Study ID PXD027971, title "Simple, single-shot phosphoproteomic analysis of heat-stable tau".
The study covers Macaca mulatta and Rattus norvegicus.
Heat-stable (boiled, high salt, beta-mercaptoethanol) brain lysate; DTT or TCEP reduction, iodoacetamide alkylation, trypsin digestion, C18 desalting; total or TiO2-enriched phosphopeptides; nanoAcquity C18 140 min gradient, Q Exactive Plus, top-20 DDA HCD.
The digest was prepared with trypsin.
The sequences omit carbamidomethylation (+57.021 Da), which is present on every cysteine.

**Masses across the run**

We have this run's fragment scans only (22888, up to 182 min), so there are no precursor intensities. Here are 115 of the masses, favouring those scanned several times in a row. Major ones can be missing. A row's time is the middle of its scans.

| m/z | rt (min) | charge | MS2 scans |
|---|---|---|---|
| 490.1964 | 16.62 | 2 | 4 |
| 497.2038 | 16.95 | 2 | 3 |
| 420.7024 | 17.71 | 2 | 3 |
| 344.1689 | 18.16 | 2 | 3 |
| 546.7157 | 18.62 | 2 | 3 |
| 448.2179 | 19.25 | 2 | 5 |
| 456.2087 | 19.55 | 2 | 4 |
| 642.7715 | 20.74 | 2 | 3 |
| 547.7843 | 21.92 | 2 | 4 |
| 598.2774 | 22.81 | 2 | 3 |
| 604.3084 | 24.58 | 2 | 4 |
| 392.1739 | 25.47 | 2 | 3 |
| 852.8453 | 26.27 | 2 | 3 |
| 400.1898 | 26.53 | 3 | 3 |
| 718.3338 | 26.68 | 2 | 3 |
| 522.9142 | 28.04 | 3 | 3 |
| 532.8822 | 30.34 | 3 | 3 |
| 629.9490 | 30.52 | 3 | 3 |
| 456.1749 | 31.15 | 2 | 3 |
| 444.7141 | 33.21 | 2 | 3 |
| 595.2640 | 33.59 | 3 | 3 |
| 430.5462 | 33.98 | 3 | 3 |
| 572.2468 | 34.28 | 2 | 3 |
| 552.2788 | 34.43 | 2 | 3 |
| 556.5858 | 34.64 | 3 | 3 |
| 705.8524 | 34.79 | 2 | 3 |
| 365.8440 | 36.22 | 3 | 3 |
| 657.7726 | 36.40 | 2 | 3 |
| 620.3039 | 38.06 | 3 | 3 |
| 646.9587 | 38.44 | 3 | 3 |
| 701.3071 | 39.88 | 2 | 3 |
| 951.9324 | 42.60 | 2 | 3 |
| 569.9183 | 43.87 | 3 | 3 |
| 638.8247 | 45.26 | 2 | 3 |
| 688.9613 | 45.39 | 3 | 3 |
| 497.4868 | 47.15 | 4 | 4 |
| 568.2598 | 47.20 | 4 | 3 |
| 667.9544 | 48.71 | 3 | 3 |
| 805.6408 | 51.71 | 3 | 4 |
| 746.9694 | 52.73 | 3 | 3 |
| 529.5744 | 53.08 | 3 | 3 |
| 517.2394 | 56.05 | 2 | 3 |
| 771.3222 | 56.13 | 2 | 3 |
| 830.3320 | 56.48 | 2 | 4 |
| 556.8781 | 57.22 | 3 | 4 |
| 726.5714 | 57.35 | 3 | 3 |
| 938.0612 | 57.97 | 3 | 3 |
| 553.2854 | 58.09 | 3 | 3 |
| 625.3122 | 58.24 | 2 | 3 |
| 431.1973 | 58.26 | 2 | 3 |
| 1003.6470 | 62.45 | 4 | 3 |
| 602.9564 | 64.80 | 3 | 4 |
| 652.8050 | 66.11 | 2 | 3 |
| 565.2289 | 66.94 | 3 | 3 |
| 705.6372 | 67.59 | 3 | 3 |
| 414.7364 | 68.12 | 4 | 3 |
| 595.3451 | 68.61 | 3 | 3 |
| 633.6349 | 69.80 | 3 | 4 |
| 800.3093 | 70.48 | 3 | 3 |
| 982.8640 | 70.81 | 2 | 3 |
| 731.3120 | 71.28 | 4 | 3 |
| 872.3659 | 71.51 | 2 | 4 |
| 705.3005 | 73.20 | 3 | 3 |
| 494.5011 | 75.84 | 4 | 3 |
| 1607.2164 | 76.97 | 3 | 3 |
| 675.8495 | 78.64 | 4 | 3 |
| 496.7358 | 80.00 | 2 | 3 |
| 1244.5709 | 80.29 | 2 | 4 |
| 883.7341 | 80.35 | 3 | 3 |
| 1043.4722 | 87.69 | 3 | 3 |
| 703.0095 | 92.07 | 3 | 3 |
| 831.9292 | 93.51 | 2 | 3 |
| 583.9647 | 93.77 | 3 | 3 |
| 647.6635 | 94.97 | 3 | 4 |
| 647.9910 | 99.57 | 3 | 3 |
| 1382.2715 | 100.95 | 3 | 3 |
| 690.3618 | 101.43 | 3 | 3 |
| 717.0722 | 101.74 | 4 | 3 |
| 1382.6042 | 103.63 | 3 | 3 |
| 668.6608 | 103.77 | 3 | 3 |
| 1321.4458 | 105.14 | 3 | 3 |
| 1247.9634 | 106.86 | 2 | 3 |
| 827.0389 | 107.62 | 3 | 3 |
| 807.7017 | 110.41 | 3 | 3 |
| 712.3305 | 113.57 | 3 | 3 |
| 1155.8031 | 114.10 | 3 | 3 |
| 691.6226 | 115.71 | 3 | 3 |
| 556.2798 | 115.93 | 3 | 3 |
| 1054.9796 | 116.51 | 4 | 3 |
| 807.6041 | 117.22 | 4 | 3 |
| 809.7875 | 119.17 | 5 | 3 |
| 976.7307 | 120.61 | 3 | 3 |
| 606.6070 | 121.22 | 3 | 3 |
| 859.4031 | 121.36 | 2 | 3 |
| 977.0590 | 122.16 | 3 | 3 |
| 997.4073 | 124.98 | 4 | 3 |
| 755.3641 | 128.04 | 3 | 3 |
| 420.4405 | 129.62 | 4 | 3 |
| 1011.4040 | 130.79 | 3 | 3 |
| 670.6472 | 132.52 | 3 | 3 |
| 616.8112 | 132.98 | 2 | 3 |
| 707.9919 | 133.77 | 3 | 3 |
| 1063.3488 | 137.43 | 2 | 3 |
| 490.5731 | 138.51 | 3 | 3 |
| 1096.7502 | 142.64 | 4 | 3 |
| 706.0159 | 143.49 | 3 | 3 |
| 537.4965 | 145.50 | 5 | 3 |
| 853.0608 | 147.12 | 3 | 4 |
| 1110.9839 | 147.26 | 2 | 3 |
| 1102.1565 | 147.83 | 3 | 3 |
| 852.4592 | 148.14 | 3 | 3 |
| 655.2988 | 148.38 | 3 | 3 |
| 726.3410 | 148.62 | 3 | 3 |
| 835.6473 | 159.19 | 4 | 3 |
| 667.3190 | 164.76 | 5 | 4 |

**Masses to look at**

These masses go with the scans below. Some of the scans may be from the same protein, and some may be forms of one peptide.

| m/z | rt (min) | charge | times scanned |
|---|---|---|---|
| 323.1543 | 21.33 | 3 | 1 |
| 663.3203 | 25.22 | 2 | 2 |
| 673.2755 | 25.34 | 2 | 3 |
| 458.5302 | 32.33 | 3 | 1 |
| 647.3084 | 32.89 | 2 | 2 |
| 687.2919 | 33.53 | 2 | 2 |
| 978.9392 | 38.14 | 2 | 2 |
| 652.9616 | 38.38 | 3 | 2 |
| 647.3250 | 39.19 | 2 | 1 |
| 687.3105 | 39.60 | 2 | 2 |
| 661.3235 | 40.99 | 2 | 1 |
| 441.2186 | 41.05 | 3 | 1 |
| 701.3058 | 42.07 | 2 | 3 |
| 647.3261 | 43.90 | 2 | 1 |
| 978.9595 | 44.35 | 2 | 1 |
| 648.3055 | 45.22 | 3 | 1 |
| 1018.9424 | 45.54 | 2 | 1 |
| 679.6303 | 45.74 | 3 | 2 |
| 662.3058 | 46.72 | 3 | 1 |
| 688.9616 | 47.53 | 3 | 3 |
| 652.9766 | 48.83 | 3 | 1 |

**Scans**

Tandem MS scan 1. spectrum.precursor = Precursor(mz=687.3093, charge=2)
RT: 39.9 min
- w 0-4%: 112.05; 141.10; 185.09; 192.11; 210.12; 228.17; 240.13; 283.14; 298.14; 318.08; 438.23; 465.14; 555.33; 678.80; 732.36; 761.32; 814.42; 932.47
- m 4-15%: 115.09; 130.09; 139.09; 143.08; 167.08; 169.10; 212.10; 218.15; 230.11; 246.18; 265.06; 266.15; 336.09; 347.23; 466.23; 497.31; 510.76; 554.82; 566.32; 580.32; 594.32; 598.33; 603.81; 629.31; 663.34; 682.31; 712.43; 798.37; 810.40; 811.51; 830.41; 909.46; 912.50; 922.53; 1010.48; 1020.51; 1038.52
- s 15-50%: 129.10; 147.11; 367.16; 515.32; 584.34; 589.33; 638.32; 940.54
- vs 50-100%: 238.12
Fragment annotation: y1 at 147.11 | y2 at 246.18 | y3 at 347.23 | y5 at 515.32 | y6 at 682.31 | y7 at 810.40 | y9 at 1038.52 | y11²⁺ at 603.81 | b2 at 265.06 | b3 at 336.09 | b4 at 465.14 | y1-H2O at 129.10 | y1-NH3 at 130.09 | y2-H2O at 228.17 | y5-H2O at 497.31 | y6-H3PO4 at 584.34 | y7-H3PO4 at 712.43 | y9-H3PO4 at 940.54 | y9-H2O at 1020.51 | y9-H2O²⁺ at 510.76 | y11-H3PO4²⁺ at 554.82 | b2-H3PO4 at 167.08 | b3-H3PO4 at 238.12 | b3-H2O at 318.08 | b4-H3PO4 at 367.16 | b5-H3PO4 at 466.23 | b6-H3PO4 at 594.32 | b7-H3PO4 at 761.32 | parent-H3PO4²⁺ at 638.32 | parent-NH3²⁺ at 678.80 | internal PA-CO at 141.10 | internal PA at 169.10 | internal PAE at 298.14
Likeliest peptide: S[Phospho]PAEVKS[Phospho]PATVK (almost certain, 99%)
From: Neurofilament heavy polypeptide (Nefh, P16884, Rattus norvegicus)

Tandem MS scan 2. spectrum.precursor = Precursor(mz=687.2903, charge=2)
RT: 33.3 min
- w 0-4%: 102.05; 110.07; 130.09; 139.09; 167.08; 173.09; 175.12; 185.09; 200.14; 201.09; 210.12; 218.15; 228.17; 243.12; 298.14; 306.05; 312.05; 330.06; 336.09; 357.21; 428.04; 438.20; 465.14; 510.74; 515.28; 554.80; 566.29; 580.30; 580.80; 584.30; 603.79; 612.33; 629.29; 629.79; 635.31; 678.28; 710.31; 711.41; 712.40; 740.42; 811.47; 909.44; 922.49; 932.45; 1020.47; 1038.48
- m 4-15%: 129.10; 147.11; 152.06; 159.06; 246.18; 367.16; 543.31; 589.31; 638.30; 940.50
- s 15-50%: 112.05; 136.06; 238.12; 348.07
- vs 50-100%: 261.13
Fragment annotation: y1 at 147.11 | y2 at 246.18 | y5 at 543.31 | y6 at 710.31 | y8 at 909.44 | y9 at 1038.48 | y11²⁺ at 603.79 | b3 at 336.09 | b4 at 465.14 | y1-H2O at 129.10 | y1-NH3 at 130.09 | y2-H2O at 228.17 | y3-H2O at 357.21 | y6-H3PO4 at 612.33 | y7-H3PO4 at 740.42 | y8-H3PO4 at 811.47 | y9-H3PO4 at 940.50 | y9-H2O at 1020.47 | y9-H2O²⁺ at 510.74 | y11-H3PO4²⁺ at 554.80 | b2-H3PO4 at 167.08 | b3-H3PO4 at 238.12 | b4-H3PO4 at 367.16 | b5-H3PO4 at 438.20 | b6-H3PO4 at 566.29 | parent-H3PO4²⁺ at 638.30 | parent-H2O²⁺ at 678.28 | internal PAE at 298.14 | immonium E at 102.05
Likeliest peptide: S[Phospho]PAEAKS[Phospho]PAEVK (almost certain, 99%)
From: Neurofilament heavy polypeptide (Nefh, P16884, Rattus norvegicus)

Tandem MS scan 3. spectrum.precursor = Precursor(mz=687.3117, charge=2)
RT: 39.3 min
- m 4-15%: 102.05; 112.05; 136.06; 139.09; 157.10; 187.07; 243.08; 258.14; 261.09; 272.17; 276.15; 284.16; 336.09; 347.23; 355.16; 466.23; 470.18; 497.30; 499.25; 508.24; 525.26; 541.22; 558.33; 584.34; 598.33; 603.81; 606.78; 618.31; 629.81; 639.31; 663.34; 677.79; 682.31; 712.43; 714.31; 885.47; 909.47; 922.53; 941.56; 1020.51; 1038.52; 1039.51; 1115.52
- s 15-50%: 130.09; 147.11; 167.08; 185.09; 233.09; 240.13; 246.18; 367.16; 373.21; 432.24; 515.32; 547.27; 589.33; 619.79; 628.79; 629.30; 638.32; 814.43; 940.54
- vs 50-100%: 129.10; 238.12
Same precursor as scan 1. Shared peaks include scan 1's b3, y1, y2, y3, y5, y6, y9 and y11²⁺.
Fragment annotation: y1 at 147.11 | y2 at 246.18 | y3 at 347.23 | y5 at 515.32 | y6 at 682.31 | y8 at 909.47 | y9 at 1038.52 | y11²⁺ at 603.81 | b3 at 336.09 | y1-H2O at 129.10 | y1-NH3 at 130.09 | y5-H2O at 497.30 | y6-H3PO4 at 584.34 | y7-H3PO4 at 712.43 | y9-H3PO4 at 940.54 | y9-H2O at 1020.51 | b2-H3PO4 at 167.08 | b3-H3PO4 at 238.12 | b4-H3PO4 at 367.16 | b5-H3PO4 at 466.23 | parent-H3PO4²⁺ at 638.32 | immonium E at 102.05
Likeliest peptide: S[Phospho]PAEVKS[Phospho]PATVK (almost certain, 99%)
From: Neurofilament heavy polypeptide (Nefh, P16884, Rattus norvegicus)

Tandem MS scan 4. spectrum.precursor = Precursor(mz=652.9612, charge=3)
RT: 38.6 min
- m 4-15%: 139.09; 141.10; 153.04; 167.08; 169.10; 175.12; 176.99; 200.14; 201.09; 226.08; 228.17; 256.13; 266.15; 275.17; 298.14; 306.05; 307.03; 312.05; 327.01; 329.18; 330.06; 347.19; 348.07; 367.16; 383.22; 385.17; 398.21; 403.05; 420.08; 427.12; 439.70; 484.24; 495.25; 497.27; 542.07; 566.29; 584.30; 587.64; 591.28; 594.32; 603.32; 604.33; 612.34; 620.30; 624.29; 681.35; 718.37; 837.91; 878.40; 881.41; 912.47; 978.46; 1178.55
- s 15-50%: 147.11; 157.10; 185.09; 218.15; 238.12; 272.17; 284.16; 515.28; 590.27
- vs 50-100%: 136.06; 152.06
Fragment annotation: y1 at 147.11 | y2 at 218.15 | y3 at 347.19 | y5 at 515.28 | y8 at 881.41 | y11 at 1178.55 | b2 at 185.09 | b3 at 256.13 | b4 at 385.17 | b5 at 484.24 | b6 at 612.34 | y2-H2O at 200.14 | y3-H2O at 329.18 | y5-H2O at 497.27 | y6-H3PO4 at 584.30 | y9-H3PO4 at 912.47 | y12-H3PO4²⁺ at 624.29 | y16-H3PO4²⁺ at 837.91 | b2-H2O at 167.08 | b3-H2O at 238.12 | b4-H2O at 367.16 | b6-H2O at 594.32 | b7-H3PO4 at 681.35 | a2 at 157.10 | parent-H3PO4³⁺ at 620.30 | internal PAE at 298.14
Likeliest peptide: SPAEVKS[Phospho]PAEAKS[Phospho]PAEAK (almost certain, 99%)
From: Neurofilament heavy polypeptide (Nefh, P16884, Rattus norvegicus)

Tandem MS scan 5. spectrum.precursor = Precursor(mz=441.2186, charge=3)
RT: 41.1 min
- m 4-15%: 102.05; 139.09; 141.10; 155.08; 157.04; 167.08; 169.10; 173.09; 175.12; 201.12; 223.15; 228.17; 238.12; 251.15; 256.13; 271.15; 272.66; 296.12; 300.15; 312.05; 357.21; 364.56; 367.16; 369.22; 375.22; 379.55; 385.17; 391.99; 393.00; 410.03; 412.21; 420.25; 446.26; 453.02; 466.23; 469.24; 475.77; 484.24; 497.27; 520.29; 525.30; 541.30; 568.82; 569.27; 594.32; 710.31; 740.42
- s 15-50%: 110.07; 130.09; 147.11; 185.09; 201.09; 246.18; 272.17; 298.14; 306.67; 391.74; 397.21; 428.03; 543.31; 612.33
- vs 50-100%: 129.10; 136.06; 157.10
Fragment annotation: y1 at 147.11 | y2 at 246.18 | y3 at 375.22 | y4 at 446.26 | y5 at 543.31 | y6 at 710.31 | y8²⁺ at 469.24 | y10²⁺ at 569.27 | y11³⁺ at 412.21 | b2 at 185.09 | b3 at 256.13 | b4 at 385.17 | b5 at 484.24 | b6 at 612.33 | b6²⁺ at 306.67 | y1-H2O at 129.10 | y1-NH3 at 130.09 | y2-H2O at 228.17 | y3-H2O at 357.21 | y5-H2O at 525.30 | y7-H3PO4 at 740.42 | y8-H3PO4²⁺ at 420.25 | y10-H3PO4²⁺ at 520.29 | y11-H3PO4²⁺ at 568.82 | b2-H2O at 167.08 | b3-H2O at 238.12 | b4-H2O at 367.16 | b5-H2O at 466.23 | b6-H2O at 594.32 | a2 at 157.10 | internal PA-CO at 141.10 | internal PA at 169.10 | internal AE-CO at 173.09 | internal AE at 201.09 | internal PAE at 298.14 | internal AEV at 300.15 | internal PAEV at 397.21 | immonium E at 102.05
Likeliest peptide: SPAEVKS[Phospho]PAEVK (almost certain, 99%)
From: Neurofilament heavy polypeptide (Nefh, P16884, Rattus norvegicus)

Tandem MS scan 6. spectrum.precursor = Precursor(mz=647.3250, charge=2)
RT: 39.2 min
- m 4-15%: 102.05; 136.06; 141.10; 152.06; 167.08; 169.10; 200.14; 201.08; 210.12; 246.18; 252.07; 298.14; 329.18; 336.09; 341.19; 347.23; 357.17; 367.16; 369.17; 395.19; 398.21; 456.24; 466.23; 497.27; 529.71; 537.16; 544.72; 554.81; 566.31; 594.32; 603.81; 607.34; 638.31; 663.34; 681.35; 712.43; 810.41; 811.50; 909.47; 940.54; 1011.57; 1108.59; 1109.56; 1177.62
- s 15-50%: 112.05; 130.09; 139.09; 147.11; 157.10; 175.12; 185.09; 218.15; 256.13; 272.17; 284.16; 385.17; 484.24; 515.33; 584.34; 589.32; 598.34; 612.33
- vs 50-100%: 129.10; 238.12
Relative to scan 1, the neutral mass is about 79.97 Da lighter. Shared peaks include that scan's y1, y2, y3, y7 and y11²⁺. Moved by the same mass: that scan's b2 to 185.09, b3 to 256.13, b4 to 385.17.
Fragment annotation: y1 at 147.11 | y2 at 246.18 | y3 at 347.23 | y7 at 810.41 | y8 at 909.47 | y10 at 1109.56 | y11²⁺ at 603.81 | b2 at 185.09 | b3 at 256.13 | b4 at 385.17 | b5 at 484.24 | b6 at 612.33 | y1-H2O at 129.10 | y1-NH3 at 130.09 | y6-H3PO4 at 584.34 | y7-H3PO4 at 712.43 | y8-H3PO4 at 811.50 | y9-H3PO4 at 940.54 | y10-H3PO4 at 1011.57 | y11-H3PO4²⁺ at 554.81 | b2-H2O at 167.08 | b3-H2O at 238.12 | b4-H2O at 367.16 | b5-H2O at 466.23 | b6-H2O at 594.32 | b7-H3PO4 at 681.35 | a2 at 157.10 | a4 at 357.17 | a5 at 456.24 | parent-H3PO4²⁺ at 598.34 | parent-H2O²⁺ at 638.31 | internal PA-CO at 141.10 | internal PA at 169.10 | internal AE at 201.08 | internal PAE at 298.14 | internal S[Phospho]PA at 336.09 | immonium E at 102.05
Likeliest peptide: SPAEVKS[Phospho]PATVK (almost certain, 99%)
From: Neurofilament heavy polypeptide (Nefh, P16884, Rattus norvegicus)

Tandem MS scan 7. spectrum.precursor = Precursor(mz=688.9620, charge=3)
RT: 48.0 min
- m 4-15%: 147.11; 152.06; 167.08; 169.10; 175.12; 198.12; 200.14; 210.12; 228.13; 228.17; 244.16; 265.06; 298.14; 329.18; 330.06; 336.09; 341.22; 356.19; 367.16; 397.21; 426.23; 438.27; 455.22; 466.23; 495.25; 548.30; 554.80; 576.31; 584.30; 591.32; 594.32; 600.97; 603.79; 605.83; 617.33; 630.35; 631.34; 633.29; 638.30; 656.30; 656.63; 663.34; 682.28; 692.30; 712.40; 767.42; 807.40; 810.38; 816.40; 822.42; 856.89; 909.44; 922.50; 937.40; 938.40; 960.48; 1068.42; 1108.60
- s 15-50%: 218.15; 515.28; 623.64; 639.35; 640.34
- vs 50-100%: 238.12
Fragment annotation: y1 at 147.11 | y2 at 218.15 | y5 at 515.28 | y6 at 682.28 | y7 at 810.38 | y8 at 909.44 | y8²⁺ at 455.22 | y11²⁺ at 603.79 | y17³⁺ at 633.29 | b2 at 265.06 | b3 at 336.09 | b6 at 692.30 | y2-H2O at 200.14 | y3-H2O at 329.18 | y6-H3PO4 at 584.30 | y7-H3PO4 at 712.40 | y11-H3PO4 at 1108.60 | y11-H3PO4²⁺ at 554.80 | y12-H3PO4²⁺ at 638.30 | y15-H3PO4²⁺ at 816.40 | b2-H3PO4 at 167.08 | b3-H3PO4 at 238.12 | b4-H3PO4 at 367.16 | b5-H3PO4 at 466.23 | b6-H3PO4 at 594.32 | parent-H3PO4³⁺ at 656.30 | internal PA at 169.10 | internal VK at 228.17 | internal PAE at 298.14 | internal PAEV at 397.21 | parent-H3PO4³⁺ M+1 at 656.63
Likeliest peptide: S[Phospho]PAEVKS[Phospho]PAEVKS[Phospho]PAEAK (highly likely, 95%)
From: Neurofilament heavy polypeptide (Nefh, P16884, Rattus norvegicus)

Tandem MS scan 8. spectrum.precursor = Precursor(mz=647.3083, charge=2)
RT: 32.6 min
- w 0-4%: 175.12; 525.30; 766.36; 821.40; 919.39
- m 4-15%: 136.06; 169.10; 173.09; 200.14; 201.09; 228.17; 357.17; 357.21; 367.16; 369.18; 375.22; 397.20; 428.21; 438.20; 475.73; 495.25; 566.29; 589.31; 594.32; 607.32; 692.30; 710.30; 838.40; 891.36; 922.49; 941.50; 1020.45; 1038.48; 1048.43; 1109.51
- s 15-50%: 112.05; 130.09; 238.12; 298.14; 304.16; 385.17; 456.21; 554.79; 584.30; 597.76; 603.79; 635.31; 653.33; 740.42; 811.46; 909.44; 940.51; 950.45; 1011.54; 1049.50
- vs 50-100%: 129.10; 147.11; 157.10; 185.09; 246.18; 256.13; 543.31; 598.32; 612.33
Against scan 2, the neutral mass is about 79.96 Da lighter. The peaks in common include scan 2's y1, y2, y5, y6, y8, y9 and y11²⁺. Moved by the same mass: that scan's b3 to 256.13, b4 to 385.17.
Fragment annotation: y1 at 147.11 | y2 at 246.18 | y3 at 375.22 | y5 at 543.31 | y6 at 710.30 | y7 at 838.40 | y8 at 909.44 | y9 at 1038.48 | y11²⁺ at 603.79 | b2 at 185.09 | b3 at 256.13 | b4 at 385.17 | b5 at 456.21 | b6 at 584.30 | b9 at 919.39 | b10 at 1048.43 | y1-H2O at 129.10 | y1-NH3 at 130.09 | y2-H2O at 228.17 | y3-H2O at 357.21 | y5-H2O at 525.30 | y6-H3PO4 at 612.33 | y6-H2O at 692.30 | y7-H3PO4 at 740.42 | y8-H3PO4 at 811.46 | y9-H3PO4 at 940.51 | y10-H3PO4 at 1011.54 | b3-H2O at 238.12 | b4-H2O at 367.16 | b5-H2O at 438.20 | b6-H2O at 566.29 | b7-H3PO4 at 653.33 | b9-H3PO4 at 821.40 | b10-H3PO4 at 950.45 | b10-H3PO4²⁺ at 475.73 | a2 at 157.10 | a4 at 357.17 | a5 at 428.21 | parent-H3PO4²⁺ at 598.32 | internal PA at 169.10 | internal AE-CO at 173.09 | internal AK at 200.14 | internal AE at 201.09 | internal PAE at 298.14 | internal PAEA at 369.18 | internal PAEV at 397.20
Likeliest peptide: SPAEAKS[Phospho]PAEVK (almost certain, 99%)
From: Neurofilament heavy polypeptide (Nefh, P16884, Rattus norvegicus)

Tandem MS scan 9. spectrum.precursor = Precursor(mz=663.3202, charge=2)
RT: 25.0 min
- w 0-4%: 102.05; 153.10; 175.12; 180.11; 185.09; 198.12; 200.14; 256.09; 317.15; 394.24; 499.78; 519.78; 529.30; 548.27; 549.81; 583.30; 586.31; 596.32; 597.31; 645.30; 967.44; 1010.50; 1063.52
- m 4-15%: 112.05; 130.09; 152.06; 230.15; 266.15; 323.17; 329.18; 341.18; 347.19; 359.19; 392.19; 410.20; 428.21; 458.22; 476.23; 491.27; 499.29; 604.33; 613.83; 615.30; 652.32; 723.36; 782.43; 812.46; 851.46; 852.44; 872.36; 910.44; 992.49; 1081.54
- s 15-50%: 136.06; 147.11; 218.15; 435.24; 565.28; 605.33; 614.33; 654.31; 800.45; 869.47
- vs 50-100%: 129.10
Fragment annotation: y1 at 147.11 | y2 at 218.15 | y3 at 347.19 | y4 at 476.23 | y5 at 604.33 | y7 at 800.45 | y8 at 967.44 | y9²⁺ at 548.27 | b3 at 359.19 | y1-H2O at 129.10 | y1-NH3 at 130.09 | y2-H2O at 200.14 | y3-H2O at 329.18 | y4-H2O at 458.22 | y5-H2O at 586.31 | y7-H2O at 782.43 | y8-H3PO4 at 869.47 | y8-H3PO4²⁺ at 435.24 | y9-H3PO4²⁺ at 499.29 | y10-H3PO4²⁺ at 549.81 | b3-H2O at 341.18 | b4-H3PO4 at 428.21 | b9-H3PO4 at 1010.50 | b10-H3PO4 at 1081.54 | a1 at 102.05 | parent-H3PO4²⁺ at 614.33 | parent-H2O²⁺ at 654.31 | internal TK at 230.15 | internal PVKEE at 583.30
Likeliest peptide: ETKS[Phospho]PVKEEAK (almost certain, 99%)
From: Neurofilament heavy polypeptide (Nefh, P16884, Rattus norvegicus)

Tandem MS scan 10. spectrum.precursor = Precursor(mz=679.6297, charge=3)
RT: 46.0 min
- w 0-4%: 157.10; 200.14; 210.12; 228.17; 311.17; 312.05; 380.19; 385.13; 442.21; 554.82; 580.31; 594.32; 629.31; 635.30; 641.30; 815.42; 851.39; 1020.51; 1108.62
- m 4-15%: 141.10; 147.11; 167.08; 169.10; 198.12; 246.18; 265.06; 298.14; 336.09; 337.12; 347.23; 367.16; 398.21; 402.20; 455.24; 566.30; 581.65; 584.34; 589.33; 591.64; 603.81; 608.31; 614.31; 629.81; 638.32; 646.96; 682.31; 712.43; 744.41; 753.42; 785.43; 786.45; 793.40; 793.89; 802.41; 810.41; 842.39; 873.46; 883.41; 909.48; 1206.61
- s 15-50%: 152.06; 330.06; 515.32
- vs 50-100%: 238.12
Relative to scan 3, the neutral mass is about 663.26 Da heavier. The peaks in common include that scan's b3, y1, y2, y3, y5, y6, y8 and y11²⁺.
Fragment annotation: y1 at 147.11 | y2 at 246.18 | y3 at 347.23 | y5 at 515.32 | y6 at 682.31 | y7 at 810.41 | y8 at 909.48 | y8²⁺ at 455.24 | y11 at 1206.61 | y11²⁺ at 603.81 | y15²⁺ at 851.39 | b2 at 265.06 | b3 at 336.09 | y2-H2O at 228.17 | y6-H3PO4 at 584.34 | y7-H3PO4 at 712.43 | y9-H2O at 1020.51 | y11-H3PO4 at 1108.62 | y11-H3PO4²⁺ at 554.82 | y12-H3PO4²⁺ at 638.32 | y15-H3PO4²⁺ at 802.41 | y15-H2O²⁺ at 842.39 | b2-H3PO4 at 167.08 | b3-H3PO4 at 238.12 | b4-H3PO4 at 367.16 | parent-H3PO4³⁺ at 646.96 | internal PA-CO at 141.10 | internal PA at 169.10 | internal AK at 200.14 | internal PAE at 298.14
Likeliest peptide: S[Phospho]PAEAKS[Phospho]PAEVKS[Phospho]PATVK (highly likely, 95%)
From: Neurofilament heavy polypeptide (Nefh, P16884, Rattus norvegicus)

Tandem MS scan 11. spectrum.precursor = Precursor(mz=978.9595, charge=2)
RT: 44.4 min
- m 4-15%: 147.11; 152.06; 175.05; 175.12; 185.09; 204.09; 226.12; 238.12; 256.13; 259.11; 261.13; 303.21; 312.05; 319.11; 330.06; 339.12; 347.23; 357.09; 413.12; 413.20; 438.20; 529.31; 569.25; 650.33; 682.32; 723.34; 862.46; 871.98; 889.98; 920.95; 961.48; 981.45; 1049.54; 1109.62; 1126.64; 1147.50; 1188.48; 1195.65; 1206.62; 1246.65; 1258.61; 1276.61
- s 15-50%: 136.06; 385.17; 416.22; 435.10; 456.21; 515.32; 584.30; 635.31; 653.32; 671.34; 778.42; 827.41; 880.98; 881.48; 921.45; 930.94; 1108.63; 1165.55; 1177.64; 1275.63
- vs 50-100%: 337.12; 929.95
Compared with scan 10, this peptide measures about 79.96 Da lighter. The peaks in common include scan 10's y1, y3, y5, y6 and y11. Shifted by that mass: scan 10's b2 to 185.09, b3 to 256.13.
Fragment annotation: y1 at 147.11 | y3 at 347.23 | y5 at 515.32 | y6 at 682.32 | y11 at 1206.62 | b2 at 185.09 | b3 at 256.13 | b4 at 385.17 | b5 at 456.21 | b6 at 584.30 | b11 at 1147.50 | y11-H3PO4 at 1108.63 | y12-H3PO4 at 1275.63 | b3-H2O at 238.12 | b5-H2O at 438.20 | b7-H3PO4 at 653.32 | b11-H3PO4 at 1049.54
Likeliest peptide: SPAEAKS[Phospho]PAEVKS[Phospho]PATVK (almost certain, 99%)
From: Neurofilament heavy polypeptide (Nefh, P16884, Rattus norvegicus)

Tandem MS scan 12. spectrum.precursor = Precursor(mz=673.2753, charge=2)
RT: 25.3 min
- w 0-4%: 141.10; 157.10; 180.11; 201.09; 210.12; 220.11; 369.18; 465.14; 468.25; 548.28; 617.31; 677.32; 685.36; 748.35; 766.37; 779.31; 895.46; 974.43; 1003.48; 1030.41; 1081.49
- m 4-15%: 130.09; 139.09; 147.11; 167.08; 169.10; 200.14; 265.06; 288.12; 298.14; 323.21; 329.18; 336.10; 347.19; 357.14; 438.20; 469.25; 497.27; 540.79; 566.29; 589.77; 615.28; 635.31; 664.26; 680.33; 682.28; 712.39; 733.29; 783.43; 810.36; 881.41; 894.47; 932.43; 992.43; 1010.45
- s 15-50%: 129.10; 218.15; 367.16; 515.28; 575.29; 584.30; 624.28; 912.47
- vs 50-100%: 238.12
Against scan 4, the neutral mass is about 611.33 Da lighter. The peaks in common include scan 4's y1, y2, y3, y5 and y8.
Fragment annotation: y1 at 147.11 | y2 at 218.15 | y3 at 347.19 | y5 at 515.28 | y6 at 682.28 | y7 at 810.36 | y8 at 881.41 | y9 at 1010.45 | y10 at 1081.49 | y11²⁺ at 589.77 | b2 at 265.06 | b3 at 336.10 | b4 at 465.14 | b6 at 664.26 | y1-H2O at 129.10 | y1-NH3 at 130.09 | y2-H2O at 200.14 | y3-H2O at 329.18 | y5-H2O at 497.27 | y6-H3PO4 at 584.30 | y7-H3PO4 at 712.39 | y8-H3PO4 at 783.43 | y9-H3PO4 at 912.47 | y9-H2O at 992.43 | y11-H3PO4²⁺ at 540.79 | b2-H3PO4 at 167.08 | b3-H3PO4 at 238.12 | b4-H3PO4 at 367.16 | b5-H3PO4 at 438.20 | b6-H3PO4 at 566.29 | b7-H3PO4 at 733.29 | b10-H3PO4 at 1030.41 | parent-H3PO4²⁺ at 624.28 | internal PA-CO at 141.10 | internal PA at 169.10 | internal AE at 201.09 | internal PAE at 298.14 | internal PAEA at 369.18
Likeliest peptide: S[Phospho]PAEAKS[Phospho]PAEAK (almost certain, 99%)
From: Neurofilament heavy polypeptide (Nefh, P16884, Rattus norvegicus)

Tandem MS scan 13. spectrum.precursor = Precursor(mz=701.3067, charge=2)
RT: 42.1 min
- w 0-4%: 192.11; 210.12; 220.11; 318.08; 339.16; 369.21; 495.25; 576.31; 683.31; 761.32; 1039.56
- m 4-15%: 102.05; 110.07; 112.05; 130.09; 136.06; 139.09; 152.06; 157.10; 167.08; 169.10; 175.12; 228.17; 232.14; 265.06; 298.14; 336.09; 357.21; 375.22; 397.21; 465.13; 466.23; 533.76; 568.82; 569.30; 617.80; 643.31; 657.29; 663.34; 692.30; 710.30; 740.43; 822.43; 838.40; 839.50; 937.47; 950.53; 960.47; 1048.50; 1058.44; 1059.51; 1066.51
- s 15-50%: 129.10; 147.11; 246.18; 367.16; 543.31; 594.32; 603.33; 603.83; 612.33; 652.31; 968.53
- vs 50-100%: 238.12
Relative to scan 5, this peptide measures about 79.96 Da heavier. Recurring here: scan 5's y1, y2, y3, y5 and y6. Moved by the same mass: scan 5's b2 to 265.06, b3 to 336.09, b4 to 465.13, b6 to 692.30.
Fragment annotation: y1 at 147.11 | y2 at 246.18 | y3 at 375.22 | y5 at 543.31 | y6 at 710.30 | y7 at 838.40 | y8 at 937.47 | y9 at 1066.51 | y9²⁺ at 533.76 | y11²⁺ at 617.80 | b2 at 265.06 | b3 at 336.09 | b4 at 465.13 | b6 at 692.30 | y1-H2O at 129.10 | y1-NH3 at 130.09 | y2-H2O at 228.17 | y3-H2O at 357.21 | y6-H3PO4 at 612.33 | y7-H3PO4 at 740.43 | y9-H3PO4 at 968.53 | y9-H2O at 1048.50 | y10-H3PO4 at 1039.56 | y11-H3PO4²⁺ at 568.82 | b2-H3PO4 at 167.08 | b3-H3PO4 at 238.12 | b3-H2O at 318.08 | b4-H3PO4 at 367.16 | b5-H3PO4 at 466.23 | b6-H3PO4 at 594.32 | b7-H3PO4 at 761.32 | b10-H3PO4 at 1058.44 | parent-H3PO4²⁺ at 652.31 | internal PA at 169.10 | internal PAE at 298.14 | internal PAEV at 397.21 | immonium E at 102.05
Likeliest peptide: S[Phospho]PAEVKS[Phospho]PAEVK (almost certain, 99%)
From: Neurofilament heavy polypeptide (Nefh, P16884, Rattus norvegicus)

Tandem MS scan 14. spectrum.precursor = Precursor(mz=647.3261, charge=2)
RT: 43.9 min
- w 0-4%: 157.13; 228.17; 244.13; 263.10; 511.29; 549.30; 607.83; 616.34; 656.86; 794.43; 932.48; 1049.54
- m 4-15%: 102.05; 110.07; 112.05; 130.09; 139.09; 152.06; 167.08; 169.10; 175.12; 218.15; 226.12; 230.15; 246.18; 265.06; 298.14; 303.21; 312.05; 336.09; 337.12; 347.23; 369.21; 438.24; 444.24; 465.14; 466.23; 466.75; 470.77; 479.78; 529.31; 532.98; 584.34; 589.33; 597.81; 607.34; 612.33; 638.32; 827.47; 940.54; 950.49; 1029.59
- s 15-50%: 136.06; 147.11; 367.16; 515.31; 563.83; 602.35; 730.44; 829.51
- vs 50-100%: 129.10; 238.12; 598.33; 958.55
The same precursor as scan 6, but 5 min later. A modification may sit on another residue here, which would move the fragments between the two sites. Shared peaks include scan 6's y1, y2 and y3.
Fragment annotation: y1 at 147.11 | y2 at 246.18 | y3 at 347.23 | y5 at 515.31 | y6 at 602.35 | y7 at 730.44 | y8 at 829.51 | y9 at 958.55 | y9²⁺ at 479.78 | y10 at 1029.59 | y11²⁺ at 563.83 | b2 at 265.06 | b3 at 336.09 | b4 at 465.14 | y1-H2O at 129.10 | y1-NH3 at 130.09 | y2-H2O at 228.17 | y6-H2O at 584.34 | y9-H2O at 940.54 | y9-H2O²⁺ at 470.77 | b2-H3PO4 at 167.08 | b3-H3PO4 at 238.12 | b4-H3PO4 at 367.16 | b5-H3PO4 at 466.23 | b10-H3PO4 at 950.49 | parent-H3PO4²⁺ at 598.33 | parent-H2O²⁺ at 638.32 | internal PA at 169.10 | internal PAE at 298.14 | internal PATV at 369.21 | internal EVKS at 444.24 | internal PAEVKS at 612.33 | immonium E at 102.05
Likeliest peptide: S[Phospho]PAEVKSPATVK (almost certain, 99%)
From: Neurofilament heavy polypeptide (Nefh, P16884, Rattus norvegicus)

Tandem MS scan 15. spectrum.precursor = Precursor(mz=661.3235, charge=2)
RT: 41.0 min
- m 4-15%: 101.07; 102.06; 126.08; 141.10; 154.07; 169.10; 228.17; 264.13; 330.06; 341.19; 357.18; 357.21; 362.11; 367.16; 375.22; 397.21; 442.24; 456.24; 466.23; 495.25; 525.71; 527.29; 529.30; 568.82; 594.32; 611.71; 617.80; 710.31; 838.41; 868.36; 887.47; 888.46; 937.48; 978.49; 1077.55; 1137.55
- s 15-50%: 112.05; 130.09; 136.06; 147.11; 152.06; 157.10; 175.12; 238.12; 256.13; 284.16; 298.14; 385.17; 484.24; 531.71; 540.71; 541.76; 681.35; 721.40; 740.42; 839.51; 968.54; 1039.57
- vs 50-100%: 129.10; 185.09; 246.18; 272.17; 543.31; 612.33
Same neutral mass as scan 5, in a different charge state and at about the same time. Recurring here: scan 5's b4, b5, b6, y1, y2, y3, y5 and y6.
Fragment annotation: y1 at 147.11 | y2 at 246.18 | y3 at 375.22 | y5 at 543.31 | y6 at 710.31 | y7 at 838.41 | y8 at 937.48 | y10 at 1137.55 | y11²⁺ at 617.80 | b2 at 185.09 | b3 at 256.13 | b4 at 385.17 | b5 at 484.24 | b6 at 612.33 | y1-H2O at 129.10 | y1-NH3 at 130.09 | y2-H2O at 228.17 | y3-H2O at 357.21 | y7-H3PO4 at 740.42 | y9-H3PO4 at 968.54 | y10-H3PO4 at 1039.57 | y11-H3PO4²⁺ at 568.82 | b3-H2O at 238.12 | b4-H2O at 367.16 | b5-H2O at 466.23 | b6-H2O at 594.32 | b7-H3PO4 at 681.35 | b10-H3PO4 at 978.49 | b11-H3PO4 at 1077.55 | a2 at 157.10 | a4 at 357.18 | a5 at 456.24 | internal PA-CO at 141.10 | internal PA at 169.10 | internal PAE at 298.14 | internal PAEV at 397.21 | immonium E at 102.06
Likeliest peptide: SPAEVKS[Phospho]PAEVK (almost certain, 99%)
From: Neurofilament heavy polypeptide (Nefh, P16884, Rattus norvegicus)

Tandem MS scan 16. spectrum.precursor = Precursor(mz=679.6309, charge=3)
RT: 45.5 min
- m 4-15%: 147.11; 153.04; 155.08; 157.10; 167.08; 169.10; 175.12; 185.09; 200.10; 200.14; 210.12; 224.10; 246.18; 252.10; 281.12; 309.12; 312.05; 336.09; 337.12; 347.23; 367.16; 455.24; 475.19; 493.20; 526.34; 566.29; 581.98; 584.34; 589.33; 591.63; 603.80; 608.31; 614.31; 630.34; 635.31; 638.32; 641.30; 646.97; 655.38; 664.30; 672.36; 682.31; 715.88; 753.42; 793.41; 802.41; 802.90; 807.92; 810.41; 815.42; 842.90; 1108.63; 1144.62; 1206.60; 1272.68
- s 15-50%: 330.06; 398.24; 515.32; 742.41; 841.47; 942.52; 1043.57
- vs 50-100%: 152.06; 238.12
Same precursor as scan 10. Shared peaks include that scan's y2, y3, y5, y6, y7, y8²⁺, y11 and y11²⁺.
Fragment annotation: y1 at 147.11 | y2 at 246.18 | y3 at 347.23 | y5 at 515.32 | y6 at 682.31 | y7 at 810.41 | y8²⁺ at 455.24 | y11 at 1206.60 | y11²⁺ at 603.80 | b3 at 336.09 | y6-H3PO4 at 584.34 | y6-H2O at 664.30 | y11-H3PO4 at 1108.63 | y12-H3PO4²⁺ at 638.32 | y15-H3PO4²⁺ at 802.41 | b2-H3PO4 at 167.08 | b3-H3PO4 at 238.12 | b4-H3PO4 at 367.16 | b6-H3PO4 at 566.29 | parent-H3PO4³⁺ at 646.97
Likeliest peptide: S[Phospho]PAEAKS[Phospho]PAEVKS[Phospho]PATVK (highly likely, 95%)
From: Neurofilament heavy polypeptide (Nefh, P16884, Rattus norvegicus)

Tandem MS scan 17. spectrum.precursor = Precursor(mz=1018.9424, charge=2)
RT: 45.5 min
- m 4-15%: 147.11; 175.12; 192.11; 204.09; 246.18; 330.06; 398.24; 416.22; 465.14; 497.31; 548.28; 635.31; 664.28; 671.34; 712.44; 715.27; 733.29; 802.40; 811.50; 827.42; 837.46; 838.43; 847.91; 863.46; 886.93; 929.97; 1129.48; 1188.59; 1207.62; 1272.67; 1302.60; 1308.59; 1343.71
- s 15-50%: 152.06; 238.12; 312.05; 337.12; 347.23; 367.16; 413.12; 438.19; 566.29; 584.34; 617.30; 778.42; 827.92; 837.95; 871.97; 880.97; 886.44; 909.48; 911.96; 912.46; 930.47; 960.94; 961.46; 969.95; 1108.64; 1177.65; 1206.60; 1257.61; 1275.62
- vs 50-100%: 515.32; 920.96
Same neutral mass as scan 16, in a different charge state and at about the same time. Recurring here: that scan's y1, y2, y3, y5 and y11.
Fragment annotation: y1 at 147.11 | y2 at 246.18 | y3 at 347.23 | y5 at 515.32 | y8 at 909.48 | y11 at 1206.60 | b4 at 465.14 | y5-H2O at 497.31 | y6-H3PO4 at 584.34 | y7-H3PO4 at 712.44 | y8-H3PO4 at 811.50 | y11-H3PO4 at 1108.64 | y11-H2O at 1188.59 | y12-H3PO4 at 1275.62 | y15-H3PO4²⁺ at 802.40 | y17-H3PO4²⁺ at 886.44 | b3-H3PO4 at 238.12 | b4-H3PO4 at 367.16 | b5-H3PO4 at 438.19 | b6-H3PO4 at 566.29 | b7-H3PO4 at 733.29 | parent-H3PO4²⁺ at 969.95
Likeliest peptide: S[Phospho]PAEAKS[Phospho]PAEVKS[Phospho]PATVK (almost certain, 98%)
From: Neurofilament heavy polypeptide (Nefh, P16884, Rattus norvegicus)

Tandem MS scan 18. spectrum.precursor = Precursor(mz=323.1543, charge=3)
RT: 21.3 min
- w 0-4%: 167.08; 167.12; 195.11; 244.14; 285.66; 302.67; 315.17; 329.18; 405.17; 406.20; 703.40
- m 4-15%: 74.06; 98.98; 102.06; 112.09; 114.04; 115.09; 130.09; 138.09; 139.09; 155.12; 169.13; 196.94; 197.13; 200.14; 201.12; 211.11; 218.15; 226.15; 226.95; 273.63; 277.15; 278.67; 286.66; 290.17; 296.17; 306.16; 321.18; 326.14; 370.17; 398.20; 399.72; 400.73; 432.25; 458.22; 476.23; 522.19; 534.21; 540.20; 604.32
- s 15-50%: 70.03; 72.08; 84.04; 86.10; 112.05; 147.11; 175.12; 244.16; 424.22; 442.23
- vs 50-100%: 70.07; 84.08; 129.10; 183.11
Compared with scan 9, this peptide measures about 358.18 Da lighter. Recurring here: that scan's y1, y2, y4 and y5.
Fragment annotation: y1 at 147.11 | y1²⁺ at 74.06 | y2 at 218.15 | y4 at 476.23 | y5 at 604.32 | y5²⁺ at 302.67 | y6 at 703.40 | y7²⁺ at 400.73 | y1-H2O at 129.10 | y1-NH3 at 130.09 | y2-H2O at 200.14 | y2-NH3 at 201.12 | y3-H2O at 329.18 | y4-H2O at 458.22 | b2-H3PO4 at 167.08 | immonium P at 70.07 | immonium V at 72.08 | immonium E-H2O at 84.04 | immonium K-NH3 at 84.08 | immonium E at 102.06
Likeliest peptide: S[Phospho]PVKEEAK (almost certain, 99%)
From: Neurofilament heavy polypeptide (Nefh, P16884, Rattus norvegicus)

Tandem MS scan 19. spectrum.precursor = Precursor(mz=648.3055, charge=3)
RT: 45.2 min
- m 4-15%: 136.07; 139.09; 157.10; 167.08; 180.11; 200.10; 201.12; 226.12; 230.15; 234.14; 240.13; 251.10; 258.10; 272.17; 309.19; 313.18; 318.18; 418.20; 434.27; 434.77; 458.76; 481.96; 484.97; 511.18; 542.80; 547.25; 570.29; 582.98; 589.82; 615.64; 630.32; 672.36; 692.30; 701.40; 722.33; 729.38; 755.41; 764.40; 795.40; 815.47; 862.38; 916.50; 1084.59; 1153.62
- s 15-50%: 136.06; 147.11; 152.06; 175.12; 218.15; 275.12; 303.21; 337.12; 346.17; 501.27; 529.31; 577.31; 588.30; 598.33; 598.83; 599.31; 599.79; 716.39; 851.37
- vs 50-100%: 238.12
Against scan 3, this peptide measures about 569.29 Da heavier. Recurring here: that scan's y1. Moved by the same mass: scan 3's y2 to 815.47 (y8 here), y3 to 916.50 (y9 here), y5 to 1084.59 (y11 here).
Fragment annotation: y1 at 147.11 | y2 at 218.15 | y5 at 501.27 | y6 at 588.30 | y7 at 716.39 | y8 at 815.47 | y9 at 916.50 | y9²⁺ at 458.76 | y11 at 1084.59 | y11²⁺ at 542.80 | b6 at 692.30 | y2-NH3 at 201.12 | y6-H2O at 570.29 | y12-H3PO4 at 1153.62 | y12-H3PO4²⁺ at 577.31 | y15-H3PO4²⁺ at 755.41 | y15-H2O²⁺ at 795.40 | b2-H3PO4 at 167.08 | b3-H3PO4 at 238.12 | parent-H3PO4³⁺ at 615.64 | internal KSP at 313.18
Likeliest peptide: S[Phospho]PAEVKS[Phospho]PATVKSPGEAK (almost certain, 99%)
From: Neurofilament heavy polypeptide (Nefh, P16884, Rattus norvegicus)

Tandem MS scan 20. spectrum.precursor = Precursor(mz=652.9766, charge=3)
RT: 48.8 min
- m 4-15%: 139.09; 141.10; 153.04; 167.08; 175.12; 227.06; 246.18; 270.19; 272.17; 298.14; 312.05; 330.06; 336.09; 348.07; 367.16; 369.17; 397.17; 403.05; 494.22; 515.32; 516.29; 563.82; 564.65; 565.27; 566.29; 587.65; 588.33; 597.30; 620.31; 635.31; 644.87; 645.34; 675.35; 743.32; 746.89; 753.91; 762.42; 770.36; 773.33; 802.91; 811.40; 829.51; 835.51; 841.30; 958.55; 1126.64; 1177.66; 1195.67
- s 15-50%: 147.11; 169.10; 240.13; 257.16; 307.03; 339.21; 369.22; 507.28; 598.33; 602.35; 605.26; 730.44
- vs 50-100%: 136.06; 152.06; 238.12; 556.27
Against scan 10, this peptide measures about 79.96 Da lighter. The peaks in common include that scan's b3, y1, y2 and y5. Moved by the same mass, divided by the ion's charge: scan 10's y6 to 602.35, y7 to 730.44, y8 to 829.51, y11 to 1126.64, y11²⁺ to 563.82.
Fragment annotation: y1 at 147.11 | y2 at 246.18 | y5 at 515.32 | y6 at 602.35 | y7 at 730.44 | y8 at 829.51 | y9 at 958.55 | y11 at 1126.64 | y11²⁺ at 563.82 | y14²⁺ at 746.89 | y15²⁺ at 811.40 | y17³⁺ at 597.30 | b3 at 336.09 | y12-H3PO4²⁺ at 598.33 | y15-H3PO4²⁺ at 762.42 | b2-H3PO4 at 167.08 | b3-H3PO4 at 238.12 | b4-H3PO4 at 367.16 | b6-H3PO4 at 566.29 | parent-H3PO4³⁺ at 620.31 | internal PAE at 298.14 | internal PAEA at 369.17
Likeliest peptide: S[Phospho]PAEAKS[Phospho]PAEVKSPATVK (almost certain, 99%)
From: Neurofilament heavy polypeptide (Nefh, P16884, Rattus norvegicus)

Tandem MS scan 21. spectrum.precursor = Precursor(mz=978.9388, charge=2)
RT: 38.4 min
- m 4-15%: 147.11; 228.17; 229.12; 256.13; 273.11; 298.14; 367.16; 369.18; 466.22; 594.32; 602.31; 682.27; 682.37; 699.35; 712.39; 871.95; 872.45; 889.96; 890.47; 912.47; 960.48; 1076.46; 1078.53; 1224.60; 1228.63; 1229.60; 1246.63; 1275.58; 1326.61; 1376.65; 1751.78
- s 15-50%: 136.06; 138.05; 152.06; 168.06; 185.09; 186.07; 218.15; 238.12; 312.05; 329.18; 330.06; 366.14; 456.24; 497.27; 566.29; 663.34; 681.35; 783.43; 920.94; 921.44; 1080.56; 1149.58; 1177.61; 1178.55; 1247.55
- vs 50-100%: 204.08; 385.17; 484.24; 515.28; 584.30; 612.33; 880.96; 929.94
The same neutral mass as scan 4, in a different charge state and at about the same time. The peaks in common include scan 4's b3, b4, b5, b6, y1, y2, y5 and y11.
Fragment annotation: y1 at 147.11 | y2 at 218.15 | y5 at 515.28 | y11 at 1178.55 | b2 at 185.09 | b3 at 256.13 | b4 at 385.17 | b5 at 484.24 | b6 at 612.33 | b10 at 1076.46 | b12 at 1275.58 | y3-H2O at 329.18 | y5-H2O at 497.27 | y6-H3PO4 at 584.30 | y7-H3PO4 at 712.39 | y8-H3PO4 at 783.43 | y9-H3PO4 at 912.47 | y11-H3PO4 at 1080.56 | y12-H3PO4 at 1247.55 | b3-H2O at 238.12 | b4-H2O at 367.16 | b5-H2O at 466.22 | b6-H2O at 594.32 | b7-H3PO4 at 681.35 | b12-H3PO4 at 1177.61 | a5 at 456.24 | parent-H3PO4²⁺ at 929.94 | internal VK at 228.17 | internal EV at 229.12 | internal PAE at 298.14 | internal PAEA at 369.18
Likeliest peptide: SPAEVKS[Phospho]PAEAKS[Phospho]PAEAK (almost certain, 99%)
From: Neurofilament heavy polypeptide (Nefh, P16884, Rattus norvegicus)

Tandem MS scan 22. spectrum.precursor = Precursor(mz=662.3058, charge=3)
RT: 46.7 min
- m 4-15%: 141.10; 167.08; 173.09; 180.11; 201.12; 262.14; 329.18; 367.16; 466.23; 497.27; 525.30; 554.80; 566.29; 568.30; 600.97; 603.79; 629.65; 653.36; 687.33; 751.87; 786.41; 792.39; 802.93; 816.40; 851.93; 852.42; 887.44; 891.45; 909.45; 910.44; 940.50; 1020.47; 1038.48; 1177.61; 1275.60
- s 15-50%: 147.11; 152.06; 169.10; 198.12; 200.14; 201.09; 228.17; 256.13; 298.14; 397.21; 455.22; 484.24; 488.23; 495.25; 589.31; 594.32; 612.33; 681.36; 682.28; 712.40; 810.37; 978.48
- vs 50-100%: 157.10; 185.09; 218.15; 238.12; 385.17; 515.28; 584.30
Compared with scan 7, this peptide measures about 79.97 Da lighter. Shared peaks include that scan's y1, y2, y5, y6, y7, y8, y8²⁺ and y11²⁺. Shifted by that mass: scan 7's b2 to 185.09, b3 to 256.13, b6 to 612.33.
Fragment annotation: y1 at 147.11 | y2 at 218.15 | y5 at 515.28 | y6 at 682.28 | y7 at 810.37 | y8 at 909.45 | y8²⁺ at 455.22 | y9 at 1038.48 | y11²⁺ at 603.79 | b2 at 185.09 | b3 at 256.13 | b4 at 385.17 | b5 at 484.24 | b6 at 612.33 | y2-H2O at 200.14 | y2-NH3 at 201.12 | y3-H2O at 329.18 | y5-H2O at 497.27 | y6-H3PO4 at 584.30 | y7-H3PO4 at 712.40 | y9-H3PO4 at 940.50 | y9-H2O at 1020.47 | y11-H3PO4²⁺ at 554.80 | y12-H3PO4 at 1275.60 | y14-H3PO4²⁺ at 751.87 | y15-H3PO4²⁺ at 816.40 | y16-H3PO4²⁺ at 851.93 | b2-H2O at 167.08 | b3-H2O at 238.12 | b4-H2O at 367.16 | b5-H2O at 466.23 | b6-H2O at 594.32 | b7-H3PO4 at 681.36 | b10-H3PO4 at 978.48 | a2 at 157.10 | parent-H3PO4³⁺ at 629.65 | internal PA-CO at 141.10 | internal PA at 169.10 | internal AE-CO at 173.09 | internal AE at 201.09 | internal VK at 228.17 | internal PAE at 298.14 | internal PAEV at 397.21 | internal PAEVK at 525.30
Likeliest peptide: SPAEVKS[Phospho]PAEVKS[Phospho]PAEAK (almost certain, 99%)
From: Neurofilament heavy polypeptide (Nefh, P16884, Rattus norvegicus)

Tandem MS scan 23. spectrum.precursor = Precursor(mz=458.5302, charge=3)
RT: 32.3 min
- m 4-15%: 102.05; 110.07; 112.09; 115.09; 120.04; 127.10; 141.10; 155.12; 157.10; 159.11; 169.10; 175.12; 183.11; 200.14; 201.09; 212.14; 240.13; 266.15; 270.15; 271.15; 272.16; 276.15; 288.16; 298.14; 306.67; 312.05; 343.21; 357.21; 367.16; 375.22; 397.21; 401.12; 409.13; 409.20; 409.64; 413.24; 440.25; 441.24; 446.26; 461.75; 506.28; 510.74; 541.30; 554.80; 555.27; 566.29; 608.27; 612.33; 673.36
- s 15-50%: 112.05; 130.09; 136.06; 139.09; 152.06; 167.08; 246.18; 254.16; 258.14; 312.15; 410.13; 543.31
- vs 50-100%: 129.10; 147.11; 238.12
The same neutral mass as scan 2, in a different charge state. Shared peaks include that scan's y1, y2 and y5.
Fragment annotation: y1 at 147.11 | y2 at 246.18 | y3 at 375.22 | y4 at 446.26 | y5 at 543.31 | y5²⁺ at 272.16 | y10²⁺ at 555.27 | y1-H2O at 129.10 | y1-NH3 at 130.09 | y3-H2O at 357.21 | y6-H3PO4 at 612.33 | y6-H3PO4²⁺ at 306.67 | y9-H2O²⁺ at 510.74 | y10-H3PO4²⁺ at 506.28 | y11-H3PO4²⁺ at 554.80 | b2-H3PO4 at 167.08 | b3-H3PO4 at 238.12 | b4-H3PO4 at 367.16 | b6-H3PO4 at 566.29 | internal PAE at 298.14 | internal PAEV at 397.21 | immonium E at 102.05
Likeliest peptide: S[Phospho]PAEAKS[Phospho]PAEVK (almost certain, 99%)
From: Neurofilament heavy polypeptide (Nefh, P16884, Rattus norvegicus)

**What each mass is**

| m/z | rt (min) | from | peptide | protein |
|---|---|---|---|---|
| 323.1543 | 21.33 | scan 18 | S[Phospho]PVKEEAK | Nefh |
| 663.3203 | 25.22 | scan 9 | ETKS[Phospho]PVKEEAK | Nefh |
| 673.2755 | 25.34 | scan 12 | S[Phospho]PAEAKS[Phospho]PAEAK | Nefh |
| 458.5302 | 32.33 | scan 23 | S[Phospho]PAEAKS[Phospho]PAEVK | Nefh |
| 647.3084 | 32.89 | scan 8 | SPAEAKS[Phospho]PAEVK | Nefh |
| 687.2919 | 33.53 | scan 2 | S[Phospho]PAEAKS[Phospho]PAEVK | Nefh |
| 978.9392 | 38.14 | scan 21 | SPAEVKS[Phospho]PAEAKS[Phospho]PAEAK | Nefh |
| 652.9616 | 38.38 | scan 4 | SPAEVKS[Phospho]PAEAKS[Phospho]PAEAK | Nefh |
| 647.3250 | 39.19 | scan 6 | SPAEVKS[Phospho]PATVK | Nefh |
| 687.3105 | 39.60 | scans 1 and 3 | S[Phospho]PAEVKS[Phospho]PATVK | Nefh |
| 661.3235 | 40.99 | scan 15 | SPAEVKS[Phospho]PAEVK | Nefh |
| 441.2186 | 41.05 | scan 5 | SPAEVKS[Phospho]PAEVK | Nefh |
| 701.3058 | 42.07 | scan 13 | S[Phospho]PAEVKS[Phospho]PAEVK | Nefh |
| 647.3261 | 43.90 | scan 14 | S[Phospho]PAEVKSPATVK | Nefh |
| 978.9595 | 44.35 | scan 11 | SPAEAKS[Phospho]PAEVKS[Phospho]PATVK | Nefh |
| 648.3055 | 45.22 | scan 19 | S[Phospho]PAEVKS[Phospho]PATVKSPGEAK | Nefh |
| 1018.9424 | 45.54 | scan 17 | S[Phospho]PAEAKS[Phospho]PAEVKS[Phospho]PATVK | Nefh |
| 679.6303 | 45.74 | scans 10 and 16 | S[Phospho]PAEAKS[Phospho]PAEVKS[Phospho]PATVK | Nefh |
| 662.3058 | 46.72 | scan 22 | SPAEVKS[Phospho]PAEVKS[Phospho]PAEAK | Nefh |
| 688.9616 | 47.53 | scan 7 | S[Phospho]PAEVKS[Phospho]PAEVKS[Phospho]PAEAK | Nefh |
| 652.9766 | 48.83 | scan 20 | S[Phospho]PAEAKS[Phospho]PAEVKSPATVK | Nefh |

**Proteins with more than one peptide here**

- Scans 1, 2, 3, 4, 5, 6, 7, 8, 9, 10, 11, 12, 13, 14, 15, 16, 17, 18, 19, 20, 21, 22 and 23: 10 peptides of Neurofilament heavy polypeptide (Nefh, P16884, Rattus norvegicus). These scans cover residues 505-557 and 576-599 of its 1072 residues.